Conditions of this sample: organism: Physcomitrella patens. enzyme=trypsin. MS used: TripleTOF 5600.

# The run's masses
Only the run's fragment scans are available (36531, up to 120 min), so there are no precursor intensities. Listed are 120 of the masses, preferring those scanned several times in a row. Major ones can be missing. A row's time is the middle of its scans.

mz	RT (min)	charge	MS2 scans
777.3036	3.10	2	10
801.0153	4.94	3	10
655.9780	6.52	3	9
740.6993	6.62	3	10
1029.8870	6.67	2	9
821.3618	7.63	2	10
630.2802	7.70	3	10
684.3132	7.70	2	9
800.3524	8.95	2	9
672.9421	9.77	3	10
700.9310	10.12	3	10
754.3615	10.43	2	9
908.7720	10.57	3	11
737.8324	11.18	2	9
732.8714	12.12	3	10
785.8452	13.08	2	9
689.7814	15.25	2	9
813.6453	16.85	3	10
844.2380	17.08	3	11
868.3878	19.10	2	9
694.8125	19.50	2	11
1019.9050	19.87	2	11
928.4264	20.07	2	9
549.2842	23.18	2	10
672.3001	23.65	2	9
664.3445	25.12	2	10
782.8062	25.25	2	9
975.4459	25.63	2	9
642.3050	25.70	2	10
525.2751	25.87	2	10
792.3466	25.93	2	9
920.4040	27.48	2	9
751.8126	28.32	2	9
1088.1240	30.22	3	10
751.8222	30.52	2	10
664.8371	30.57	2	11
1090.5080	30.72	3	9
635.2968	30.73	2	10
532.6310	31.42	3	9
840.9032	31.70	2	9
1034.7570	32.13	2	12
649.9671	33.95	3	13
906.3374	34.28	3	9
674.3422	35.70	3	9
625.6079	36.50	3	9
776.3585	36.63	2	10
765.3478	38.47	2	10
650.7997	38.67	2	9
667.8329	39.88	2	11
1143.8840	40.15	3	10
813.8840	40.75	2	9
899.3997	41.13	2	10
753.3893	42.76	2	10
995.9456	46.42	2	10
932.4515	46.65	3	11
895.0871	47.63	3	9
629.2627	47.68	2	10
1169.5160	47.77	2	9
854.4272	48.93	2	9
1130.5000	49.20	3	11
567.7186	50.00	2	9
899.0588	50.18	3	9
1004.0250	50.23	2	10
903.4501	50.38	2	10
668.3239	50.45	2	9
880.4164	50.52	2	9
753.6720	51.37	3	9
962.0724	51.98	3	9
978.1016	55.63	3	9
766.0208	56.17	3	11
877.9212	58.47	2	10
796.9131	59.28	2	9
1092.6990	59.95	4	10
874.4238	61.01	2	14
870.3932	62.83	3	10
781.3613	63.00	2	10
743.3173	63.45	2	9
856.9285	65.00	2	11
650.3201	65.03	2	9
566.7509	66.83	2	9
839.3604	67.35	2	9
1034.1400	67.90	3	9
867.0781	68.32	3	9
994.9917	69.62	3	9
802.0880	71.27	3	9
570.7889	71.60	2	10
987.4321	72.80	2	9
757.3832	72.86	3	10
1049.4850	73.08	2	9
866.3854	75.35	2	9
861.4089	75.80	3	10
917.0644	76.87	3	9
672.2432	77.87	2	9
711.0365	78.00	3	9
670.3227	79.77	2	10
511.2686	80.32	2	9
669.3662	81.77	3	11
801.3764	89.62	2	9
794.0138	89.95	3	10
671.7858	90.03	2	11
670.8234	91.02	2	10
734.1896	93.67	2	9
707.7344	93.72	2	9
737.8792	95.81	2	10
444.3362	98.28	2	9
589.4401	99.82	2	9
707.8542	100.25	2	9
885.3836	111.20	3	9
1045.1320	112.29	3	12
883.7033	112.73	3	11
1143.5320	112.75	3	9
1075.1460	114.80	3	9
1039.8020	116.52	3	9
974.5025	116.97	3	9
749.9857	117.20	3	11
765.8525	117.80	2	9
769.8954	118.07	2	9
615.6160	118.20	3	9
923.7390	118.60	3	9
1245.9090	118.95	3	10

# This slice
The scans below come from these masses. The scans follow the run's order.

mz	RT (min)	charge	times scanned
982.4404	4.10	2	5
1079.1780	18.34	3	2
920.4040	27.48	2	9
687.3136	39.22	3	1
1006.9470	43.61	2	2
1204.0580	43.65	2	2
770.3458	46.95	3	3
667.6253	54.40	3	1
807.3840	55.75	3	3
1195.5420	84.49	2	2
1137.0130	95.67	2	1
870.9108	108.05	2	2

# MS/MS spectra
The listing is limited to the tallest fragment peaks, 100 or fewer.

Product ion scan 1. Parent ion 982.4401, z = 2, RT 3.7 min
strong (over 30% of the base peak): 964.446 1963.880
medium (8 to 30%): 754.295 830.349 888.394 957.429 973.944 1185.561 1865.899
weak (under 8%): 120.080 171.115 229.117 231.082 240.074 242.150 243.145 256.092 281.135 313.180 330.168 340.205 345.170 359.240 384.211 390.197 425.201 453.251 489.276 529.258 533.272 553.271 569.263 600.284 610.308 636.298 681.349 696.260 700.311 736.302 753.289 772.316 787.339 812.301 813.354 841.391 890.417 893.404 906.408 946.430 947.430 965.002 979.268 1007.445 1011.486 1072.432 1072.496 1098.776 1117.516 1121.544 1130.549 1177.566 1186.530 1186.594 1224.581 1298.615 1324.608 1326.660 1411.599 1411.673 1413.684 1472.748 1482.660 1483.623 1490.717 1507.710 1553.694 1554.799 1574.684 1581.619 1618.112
Assignments: y4 390.197; y5 553.271; y7 787.339; y9 957.429; y11 1185.561; y12 1298.615; y13 1413.684; b3 242.150; b10 1007.445; b12 1177.566; b14 1411.599; b15 1574.684; y6-CH4SO 636.298; y11-CH4SO 1121.544; y14-H3PO4 1482.660; y15-H3PO4 1553.694; y17-H3PO4²⁺ 841.391; b6-H3PO4 453.251; b8-H3PO4 681.349; prec-NH3²⁺ 973.944; prec 1963.880
Sequences that fit:
#1 LAGAAS[+79.9663]DLLDGLSM[+15.9949]YGGEK	99%

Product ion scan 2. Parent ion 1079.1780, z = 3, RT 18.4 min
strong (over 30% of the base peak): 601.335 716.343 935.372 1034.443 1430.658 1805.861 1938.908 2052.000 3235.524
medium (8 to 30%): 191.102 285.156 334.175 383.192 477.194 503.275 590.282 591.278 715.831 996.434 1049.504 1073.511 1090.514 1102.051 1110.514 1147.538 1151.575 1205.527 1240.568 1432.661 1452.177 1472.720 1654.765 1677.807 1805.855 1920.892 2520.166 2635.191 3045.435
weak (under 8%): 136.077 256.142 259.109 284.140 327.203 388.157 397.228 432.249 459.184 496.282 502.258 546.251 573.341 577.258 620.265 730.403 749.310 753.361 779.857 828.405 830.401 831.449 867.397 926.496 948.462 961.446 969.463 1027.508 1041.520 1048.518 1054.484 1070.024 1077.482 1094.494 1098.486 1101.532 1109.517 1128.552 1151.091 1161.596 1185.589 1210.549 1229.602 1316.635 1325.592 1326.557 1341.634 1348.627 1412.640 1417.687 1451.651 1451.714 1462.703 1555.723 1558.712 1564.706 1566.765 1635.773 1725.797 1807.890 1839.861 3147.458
Assignments: y2 191.102; y5 620.265; y6 749.310; y8 935.372; y9 1034.443; y10 1147.538; y12 1430.658; y12²⁺ 715.831; y13 1558.712; y13²⁺ 779.857; y18²⁺ 1054.484; y22 2520.166; y23 2635.191; y26²⁺ 1451.651; b3 334.175; b5 502.258; b6 601.335; b9 926.496; b10 1041.520; b11 1128.552; b12 1229.602; b13 1316.635; b14 1417.687; b15 1564.706; b16 1677.807; b17 1805.861; b27 3045.435; y8-H2O²⁺ 459.184; y12-H2O 1412.640; y14-NH3 1654.765; a6 573.341; prec-NH3³⁺ 1073.511; prec 3235.524; PW-CO internal 256.142; PW internal 284.140; PAVD internal 383.192; imm. Y 136.077
Sequences that fit:
#1 GIYPAVDPLDSTSTM[+15.9949]LQPWIVGEEHYETA	99%

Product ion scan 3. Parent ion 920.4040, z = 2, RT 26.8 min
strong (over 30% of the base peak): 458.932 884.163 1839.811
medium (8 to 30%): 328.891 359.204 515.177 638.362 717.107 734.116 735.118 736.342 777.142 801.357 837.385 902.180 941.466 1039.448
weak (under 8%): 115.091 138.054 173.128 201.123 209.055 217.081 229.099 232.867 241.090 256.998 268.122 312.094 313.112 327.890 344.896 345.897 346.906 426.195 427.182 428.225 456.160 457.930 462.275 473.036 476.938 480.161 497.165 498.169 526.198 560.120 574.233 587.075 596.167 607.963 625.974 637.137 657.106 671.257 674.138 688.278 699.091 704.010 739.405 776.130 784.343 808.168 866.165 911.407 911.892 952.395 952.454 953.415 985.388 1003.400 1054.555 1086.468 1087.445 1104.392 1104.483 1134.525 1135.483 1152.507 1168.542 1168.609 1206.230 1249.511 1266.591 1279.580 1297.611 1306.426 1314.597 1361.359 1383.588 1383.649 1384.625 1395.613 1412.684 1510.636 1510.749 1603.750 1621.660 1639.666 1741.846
Assignments: y3 359.204; y4 526.198; y6 736.342; y7 837.385; y8 952.395; y9 1039.448; y10 1152.507; y11 1266.591; y12 1395.613; y13 1510.636; y14 1639.666; b2 201.123; b5 574.233; b6 688.278; b7 801.357; b10 1104.483; b12 1314.597; y4-H3PO4 428.225; y6-H3PO4 638.362; y7-H3PO4 739.405; y9-H3PO4 941.466; y10-H3PO4 1054.555; y10-H2O 1134.525; y10-NH3 1135.483; y11-H3PO4 1168.609; y13-H3PO4 1412.684; y14-H2O 1621.660; b4-H2O 427.182; b6-NH3 671.257; b7-NH3 784.343; b10-H2O 1086.468; b10-NH3 1087.445; b13-H3PO4 1383.649; a2 173.128; prec-H2O²⁺ 911.407; prec-NH3²⁺ 911.892
Sequences that fit:
#1 SLEDENISDTPLS[+79.9663]PSR	98%

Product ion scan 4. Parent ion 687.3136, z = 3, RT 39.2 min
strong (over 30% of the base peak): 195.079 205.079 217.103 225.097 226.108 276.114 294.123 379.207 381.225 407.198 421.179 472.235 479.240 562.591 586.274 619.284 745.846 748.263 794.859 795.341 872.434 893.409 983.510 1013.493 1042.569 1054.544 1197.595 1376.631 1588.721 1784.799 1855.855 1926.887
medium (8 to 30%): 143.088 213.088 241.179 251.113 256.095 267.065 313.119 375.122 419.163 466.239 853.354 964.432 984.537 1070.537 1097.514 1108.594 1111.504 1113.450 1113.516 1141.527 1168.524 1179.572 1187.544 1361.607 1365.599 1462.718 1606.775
Assignments: y2 205.079; y3 276.114; y5 472.235; b2 225.097; b7 748.263; b11 1168.524; b13 1376.631; b15 1588.721; b15²⁺ 794.859; b17 1784.799; b18 1855.855; b19 1926.887; b3-H3PO4 294.123; b4-H3PO4 407.198; b10-H3PO4²⁺ 479.240; b11-H3PO4 1070.537; b15-H3PO4²⁺ 745.846; GIHA internal 379.207; HAPD internal 421.179
Sequences that fit:
#1 SHS[+79.9663]IAGDLHGIHAPDPVAAD	95%

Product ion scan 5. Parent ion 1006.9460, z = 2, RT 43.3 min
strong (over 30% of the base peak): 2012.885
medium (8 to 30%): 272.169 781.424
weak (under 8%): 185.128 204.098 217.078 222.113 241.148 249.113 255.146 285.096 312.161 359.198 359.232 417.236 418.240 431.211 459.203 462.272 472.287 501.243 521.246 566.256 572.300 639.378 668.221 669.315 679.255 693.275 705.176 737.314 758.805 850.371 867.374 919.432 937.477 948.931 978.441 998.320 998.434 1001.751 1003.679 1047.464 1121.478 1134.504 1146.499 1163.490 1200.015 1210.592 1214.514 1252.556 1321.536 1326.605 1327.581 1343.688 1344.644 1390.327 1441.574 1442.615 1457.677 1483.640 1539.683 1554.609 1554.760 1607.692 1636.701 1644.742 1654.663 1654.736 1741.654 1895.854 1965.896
Assignments: y2 272.169; y3 359.198; y4 472.287; y7 781.424; y10 1163.490; y12 1441.574; b4 459.203; b7 850.371; b8 978.441; b14 1654.663; y2-NH3 255.146; y9-H3PO4 937.477; b6-H2O 669.315; b9-H2O 1047.464; b10-H3PO4 1134.504; a4 431.211; prec-NH3²⁺ 998.434
Sequences that fit:
#1 LSEELDYQSS[+79.9663]PPDLSPR	80%
#2 LSEELDYQS[+79.9663]SPPDLSPR	20%
The site of the modification is ambiguous.

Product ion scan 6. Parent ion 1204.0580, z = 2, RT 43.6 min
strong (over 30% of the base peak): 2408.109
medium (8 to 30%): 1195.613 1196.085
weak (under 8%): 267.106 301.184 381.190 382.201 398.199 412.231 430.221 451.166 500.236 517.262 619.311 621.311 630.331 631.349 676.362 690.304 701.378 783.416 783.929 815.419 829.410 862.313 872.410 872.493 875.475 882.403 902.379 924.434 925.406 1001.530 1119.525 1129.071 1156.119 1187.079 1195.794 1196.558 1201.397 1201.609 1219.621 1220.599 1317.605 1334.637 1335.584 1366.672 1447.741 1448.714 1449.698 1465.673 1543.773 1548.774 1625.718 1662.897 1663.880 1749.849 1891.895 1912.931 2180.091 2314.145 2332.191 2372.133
Assignments: y3 301.184; y4 430.221; y5 517.262; y6 630.331; y7 701.378; y8 815.419; y12 1334.637; y14 1548.774; y5-NH3 500.236; y12-NH3 1317.605; b4-H2O 398.199
Sequences that fit:
#1 QSSIY[+79.9663]SLTLDEFQNALSEPGK	50%
#2 QSSIYS[+79.9663]LTLDEFQNALSEPGK	20%
#3 QSSIYSLT[+79.9663]LDEFQNALSEPGK	10%
#4 QSS[+79.9663]IYSLTLDEFQNALSEPGK	5%
#5 anything else	15%
The site of the modification is ambiguous.

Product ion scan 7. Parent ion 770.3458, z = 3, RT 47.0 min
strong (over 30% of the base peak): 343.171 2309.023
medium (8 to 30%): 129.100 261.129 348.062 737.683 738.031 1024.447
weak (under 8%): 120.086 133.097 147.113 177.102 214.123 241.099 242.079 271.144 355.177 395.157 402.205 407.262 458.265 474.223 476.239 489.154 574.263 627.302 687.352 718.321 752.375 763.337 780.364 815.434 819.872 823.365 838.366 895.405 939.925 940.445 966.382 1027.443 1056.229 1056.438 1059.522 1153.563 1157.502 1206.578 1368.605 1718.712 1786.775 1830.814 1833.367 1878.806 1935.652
Assignments: y1 147.113; y3 407.262; y6 780.364; y7 895.405; y8 1024.447; y10²⁺ 627.302; y11 1368.605; b10 1056.438; b11 1157.502; y6-NH3 763.337; y17-H3PO4²⁺ 939.925; b6-H3PO4 574.263; b7-H3PO4 687.352; b11-H3PO4 1059.522; b16-H3PO4²⁺ 838.366; a2 177.102; prec-H3PO4³⁺ 737.683; prec 2309.023
Sequences that fit:
#1 GFKS[+79.9663]GDLGVDTKEDDEEFLK	99%

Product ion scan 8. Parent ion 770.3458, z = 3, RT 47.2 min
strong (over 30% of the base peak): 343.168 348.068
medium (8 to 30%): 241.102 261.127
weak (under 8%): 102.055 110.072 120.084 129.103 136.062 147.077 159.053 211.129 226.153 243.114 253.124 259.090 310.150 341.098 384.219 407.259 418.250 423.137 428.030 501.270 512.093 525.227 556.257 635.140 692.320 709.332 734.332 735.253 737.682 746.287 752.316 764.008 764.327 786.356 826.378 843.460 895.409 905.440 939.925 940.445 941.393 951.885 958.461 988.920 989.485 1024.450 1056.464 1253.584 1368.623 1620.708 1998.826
Same precursor as scan 7 and at about the same time. Recurring here: scan 7's y3, y7, y8 and y11.
Assignments: y3 407.259; y7 895.409; y8 1024.450; y10 1253.584; y11 1368.623; y12²⁺ 734.332; y16²⁺ 905.440; y17²⁺ 988.920; b17²⁺ 951.885; y1-H2O 129.103; y17-H3PO4²⁺ 939.925; b10-H3PO4 958.461; prec-H3PO4³⁺ 737.682; prec-H2O³⁺ 764.327; imm. E 102.055; imm. F 120.084
Sequences that fit:
#1 GFKS[+79.9663]GDLGVDTKEDDEEFLK	90%

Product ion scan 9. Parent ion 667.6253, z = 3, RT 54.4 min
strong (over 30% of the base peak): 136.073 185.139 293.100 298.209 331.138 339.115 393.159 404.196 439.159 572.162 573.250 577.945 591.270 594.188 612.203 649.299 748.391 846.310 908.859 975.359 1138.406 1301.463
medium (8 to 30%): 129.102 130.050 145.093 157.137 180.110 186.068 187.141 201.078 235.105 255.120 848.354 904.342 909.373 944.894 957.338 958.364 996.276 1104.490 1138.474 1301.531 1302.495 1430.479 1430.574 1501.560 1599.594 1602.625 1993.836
Assignments: y3 612.203; y6 975.359; y7 1138.406; y8 1301.463; y10 1501.560; y11 1602.625; y13²⁺ 908.859; b3 298.209; y1-H2O 129.102; y6-H2O 957.338; imm. Y 136.073
Sequences that fit:
#1 IALTTAEYYAYEC[+305.0682]GK	90%

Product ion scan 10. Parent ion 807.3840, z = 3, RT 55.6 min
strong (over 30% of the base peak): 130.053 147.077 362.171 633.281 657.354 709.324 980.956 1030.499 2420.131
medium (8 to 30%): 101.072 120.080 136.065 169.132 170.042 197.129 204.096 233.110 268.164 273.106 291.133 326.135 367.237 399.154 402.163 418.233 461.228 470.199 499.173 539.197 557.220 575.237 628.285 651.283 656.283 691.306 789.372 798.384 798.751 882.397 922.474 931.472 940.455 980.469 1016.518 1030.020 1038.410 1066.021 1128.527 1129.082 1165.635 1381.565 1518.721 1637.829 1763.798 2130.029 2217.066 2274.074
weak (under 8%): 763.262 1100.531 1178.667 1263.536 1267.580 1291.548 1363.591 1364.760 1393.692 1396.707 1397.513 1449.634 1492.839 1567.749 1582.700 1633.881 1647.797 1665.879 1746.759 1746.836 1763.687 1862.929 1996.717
Assignments: y1 147.077; y2 204.096; y3 291.133; y4 362.171; y5 461.228; y7 657.354; y11 1016.518; b10 1038.410; b13 1291.548; b15 1518.721; b18 1763.798; b18²⁺ 882.397; b20²⁺ 980.469; b22 2130.029; b23 2217.066; b24 2274.074; y1-NH3 130.053; y9-NH3 798.384; b7-H3PO4 470.199; b8-H3PO4 656.283; b10-H3PO4 940.455; b18-NH3 1746.759; b20-H3PO4²⁺ 931.472; b23-NH3²⁺ 1100.531; b24-H2O²⁺ 1128.527; PGVL internal 367.237; imm. Q 101.072
Sequences that fit:
#1 S[+79.9663]GSGGAAWQRPGVLNSSAPVVASGQ	55%
#2 SGS[+79.9663]GGAAWQRPGVLNSSAPVVASGQ	35%
The site of the modification is ambiguous.

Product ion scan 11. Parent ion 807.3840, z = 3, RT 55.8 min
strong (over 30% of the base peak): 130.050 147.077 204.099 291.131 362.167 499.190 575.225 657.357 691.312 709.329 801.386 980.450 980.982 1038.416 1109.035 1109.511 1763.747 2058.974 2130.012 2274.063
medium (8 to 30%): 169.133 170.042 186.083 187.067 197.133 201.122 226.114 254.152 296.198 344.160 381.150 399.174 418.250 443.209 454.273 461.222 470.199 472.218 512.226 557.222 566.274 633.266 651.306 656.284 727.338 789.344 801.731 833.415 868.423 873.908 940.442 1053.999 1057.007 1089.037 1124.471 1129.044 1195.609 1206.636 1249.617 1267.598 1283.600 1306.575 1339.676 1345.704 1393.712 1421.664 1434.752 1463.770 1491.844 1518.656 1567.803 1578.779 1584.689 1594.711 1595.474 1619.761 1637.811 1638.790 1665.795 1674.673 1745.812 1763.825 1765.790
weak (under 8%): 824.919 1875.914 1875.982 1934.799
Assignments: y1 147.077; y2 204.099; y3 291.131; y4 362.167; y7 657.357; b10 1038.416; b20²⁺ 980.450; b21 2058.974; b22 2130.012; b23²⁺ 1109.035; b24 2274.063; y1-NH3 130.050; y4-H2O 344.160; b7-H3PO4 470.199; b8-H3PO4 656.284; b10-H3PO4 940.442; b18-H3PO4 1665.795; b18-H3PO4²⁺ 833.415; b22-NH3²⁺ 1057.007; prec-H2O³⁺ 801.386; PGV internal 254.152; PVV internal 296.198
Sequences that fit:
#1 SGS[+79.9663]GGAAWQRPGVLNSSAPVVASGQ	45%
#2 S[+79.9663]GSGGAAWQRPGVLNSSAPVVASGQ	45%
The site of the modification is ambiguous.

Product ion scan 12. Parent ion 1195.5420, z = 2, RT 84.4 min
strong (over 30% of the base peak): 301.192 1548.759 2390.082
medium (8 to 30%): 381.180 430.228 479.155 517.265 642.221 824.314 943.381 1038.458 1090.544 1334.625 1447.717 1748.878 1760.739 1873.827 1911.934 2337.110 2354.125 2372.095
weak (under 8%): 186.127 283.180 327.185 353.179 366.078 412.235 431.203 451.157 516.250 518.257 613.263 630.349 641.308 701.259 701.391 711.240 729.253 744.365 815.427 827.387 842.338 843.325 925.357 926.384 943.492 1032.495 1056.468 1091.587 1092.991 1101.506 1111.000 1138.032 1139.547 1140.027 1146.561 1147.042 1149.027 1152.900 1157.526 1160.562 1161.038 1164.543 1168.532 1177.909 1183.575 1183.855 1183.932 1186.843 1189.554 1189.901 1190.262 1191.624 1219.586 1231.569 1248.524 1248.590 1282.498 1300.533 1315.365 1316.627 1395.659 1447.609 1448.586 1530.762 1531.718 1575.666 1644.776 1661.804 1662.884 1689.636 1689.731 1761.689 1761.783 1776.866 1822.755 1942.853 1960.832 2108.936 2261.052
Assignments: y3 301.192; y4 430.228; y5 517.265; y6 630.349; y7 701.391; y8 815.427; y9 943.492; y10 1090.544; y11 1219.586; y12 1334.625; y13 1447.717; y14 1548.759; y16 1748.878; y17 1911.934; y20²⁺ 1140.027; b4 479.155; b5 642.221; b6 729.253; b7 842.338; b8 943.381; b9 1056.468; b11 1300.533; b12 1447.609; b13 1575.666; b14 1689.731; b15 1760.739; b16 1873.827; b17 1960.832; y12-H2O 1316.627; y14-H2O 1530.762; y14-NH3 1531.718; y20-H2O 2261.052; b4-H3PO4 381.180; b6-H2O 711.240; b7-H3PO4 744.365; b7-H2O 824.314; b8-H2O 925.357; b9-H2O 1038.458; b17-H2O 1942.853; a4 451.157; a6 701.259; prec-H3PO4²⁺ 1146.561; prec 2390.082
Sequences that fit:
#1 [-17.0265]-QSS[+79.9663]IYSLTLDEFQNALSEPGK	50%
#2 [-17.0265]-QS[+79.9663]SIYSLTLDEFQNALSEPGK	25%
#3 [-17.0265]-QSSIY[+79.9663]SLTLDEFQNALSEPGK	20%
The site of the modification is ambiguous.

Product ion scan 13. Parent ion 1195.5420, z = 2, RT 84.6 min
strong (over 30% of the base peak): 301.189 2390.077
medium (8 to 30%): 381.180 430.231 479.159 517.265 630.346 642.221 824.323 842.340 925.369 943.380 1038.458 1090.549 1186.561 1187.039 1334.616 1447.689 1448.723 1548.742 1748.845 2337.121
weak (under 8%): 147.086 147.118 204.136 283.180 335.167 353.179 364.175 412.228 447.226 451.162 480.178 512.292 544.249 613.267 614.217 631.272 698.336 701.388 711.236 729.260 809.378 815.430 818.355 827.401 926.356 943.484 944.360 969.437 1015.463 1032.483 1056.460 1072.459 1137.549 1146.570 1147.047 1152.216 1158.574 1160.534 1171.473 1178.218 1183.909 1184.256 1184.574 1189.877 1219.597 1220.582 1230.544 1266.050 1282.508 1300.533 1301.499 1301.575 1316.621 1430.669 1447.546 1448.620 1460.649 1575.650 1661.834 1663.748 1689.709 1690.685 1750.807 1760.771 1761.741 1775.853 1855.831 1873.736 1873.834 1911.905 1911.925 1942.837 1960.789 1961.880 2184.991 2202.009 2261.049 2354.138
Assignments: y2 204.136; y3 301.189; y4 430.231; y5 517.265; y6 630.346; y7 701.388; y8 815.430; y9 943.484; y10 1090.549; y11 1219.597; y12 1334.616; y13 1447.689; y14 1548.742; y15 1661.834; y16 1748.845; y17 1911.925; b4 479.159; b5 642.221; b6 729.260; b7 842.340; b8 943.380; b9 1056.460; b10 1171.473; b11 1300.533; b13 1575.650; b14 1689.709; b15 1760.771; b16 1873.834; y12-H2O 1316.621; y13-NH3 1430.669; y20-H2O 2261.049; b4-H3PO4 381.180; b5-H3PO4 544.249; b6-H3PO4 631.272; b6-H2O 711.236; b7-H2O 824.323; b8-H2O 925.369; b8-NH3 926.356; b9-H2O 1038.458; b11-H2O 1282.508; b16-H3PO4 1775.853; b16-H2O 1855.831; b17-H2O 1942.837; a4 451.162; prec-H3PO4²⁺ 1146.570; prec-H2O²⁺ 1186.561; prec-NH3²⁺ 1187.039; prec 2390.077
Sequences that fit:
#1 [-17.0265]-QSS[+79.9663]IYSLTLDEFQNALSEPGK	50%
#2 [-17.0265]-QS[+79.9663]SIYSLTLDEFQNALSEPGK	45%
The site of the modification is ambiguous.

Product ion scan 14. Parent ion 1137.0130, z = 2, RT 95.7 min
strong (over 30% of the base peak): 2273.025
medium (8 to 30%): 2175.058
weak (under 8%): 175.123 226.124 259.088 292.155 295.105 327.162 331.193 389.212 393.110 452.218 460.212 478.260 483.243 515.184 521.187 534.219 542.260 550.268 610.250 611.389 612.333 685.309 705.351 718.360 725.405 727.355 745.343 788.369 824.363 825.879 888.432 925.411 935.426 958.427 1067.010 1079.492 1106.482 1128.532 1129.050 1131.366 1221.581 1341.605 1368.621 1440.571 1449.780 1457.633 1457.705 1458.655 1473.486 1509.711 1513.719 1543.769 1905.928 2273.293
Assignments: y3 331.193; y10 1106.482; y13 1457.705; y17 1905.928; b4 515.184; prec 2273.025
Sequences that fit:
#1 S[+79.9663]VTFSTIHTLSELDSEDPSK	85%
#2 anything else	15%

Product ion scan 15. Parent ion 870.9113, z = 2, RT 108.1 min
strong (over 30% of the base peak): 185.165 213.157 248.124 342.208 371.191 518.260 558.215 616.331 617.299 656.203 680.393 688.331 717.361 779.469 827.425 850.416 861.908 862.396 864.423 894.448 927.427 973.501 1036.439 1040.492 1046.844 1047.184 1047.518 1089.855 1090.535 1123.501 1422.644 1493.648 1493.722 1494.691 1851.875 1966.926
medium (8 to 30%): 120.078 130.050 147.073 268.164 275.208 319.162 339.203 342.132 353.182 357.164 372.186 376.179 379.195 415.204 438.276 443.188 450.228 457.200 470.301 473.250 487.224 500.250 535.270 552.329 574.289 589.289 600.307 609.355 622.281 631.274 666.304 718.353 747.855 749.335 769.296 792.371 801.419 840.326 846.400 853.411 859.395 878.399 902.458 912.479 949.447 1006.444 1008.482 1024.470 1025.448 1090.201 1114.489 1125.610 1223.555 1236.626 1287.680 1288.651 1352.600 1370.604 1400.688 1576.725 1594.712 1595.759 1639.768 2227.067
Assignments: y2 248.124; y3 319.162; y10 1024.470; y12 1223.555; y13 1370.604; b4 371.191; b5 518.260; b6 589.289; b7 717.361; b8 864.423; b10 1008.482; b11 1123.501; b14 1422.644; b16 1594.712; y1-NH3 130.050; y4-H2O 372.186; y5-H2O 487.224; y6-H2O 600.307; y9-H2O 859.395; y10-H2O 1006.444; y13-H2O 1352.600; y15-H2O 1494.691; b4-H2O 353.182; b5-H2O 500.250; b8-H2O 846.400; b16-H2O 1576.725; prec-H2O²⁺ 861.908; prec-NH3²⁺ 862.396; imm. F 120.078
Sequences that fit:
#1 EVAAFAQFGSDLDAATQ	99%

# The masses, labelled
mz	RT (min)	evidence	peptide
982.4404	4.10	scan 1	LAGAAS[+79.9663]DLLDGLSM[+15.9949]YGGEK
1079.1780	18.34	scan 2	GIYPAVDPLDSTSTM[+15.9949]LQPWIVGEEHYETA
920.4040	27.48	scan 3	SLEDENISDTPLS[+79.9663]PSR
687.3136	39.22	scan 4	SHS[+79.9663]IAGDLHGIHAPDPVAAD
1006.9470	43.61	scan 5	LSEELDYQSS[+79.9663]PPDLSPR (site uncertain)
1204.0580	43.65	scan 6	QSSIY[+79.9663]SLTLDEFQNALSEPGK (site uncertain)
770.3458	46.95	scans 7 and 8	GFKS[+79.9663]GDLGVDTKEDDEEFLK
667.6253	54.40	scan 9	IALTTAEYYAYEC[+305.0682]GK
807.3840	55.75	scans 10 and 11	S[+79.9663]GSGGAAWQRPGVLNSSAPVVASGQ (site uncertain)
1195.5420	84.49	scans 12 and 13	[-17.0265]-QSS[+79.9663]IYSLTLDEFQNALSEPGK (site uncertain)
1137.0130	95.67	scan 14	S[+79.9663]VTFSTIHTLSELDSEDPSK
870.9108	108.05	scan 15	EVAAFAQFGSDLDAATQ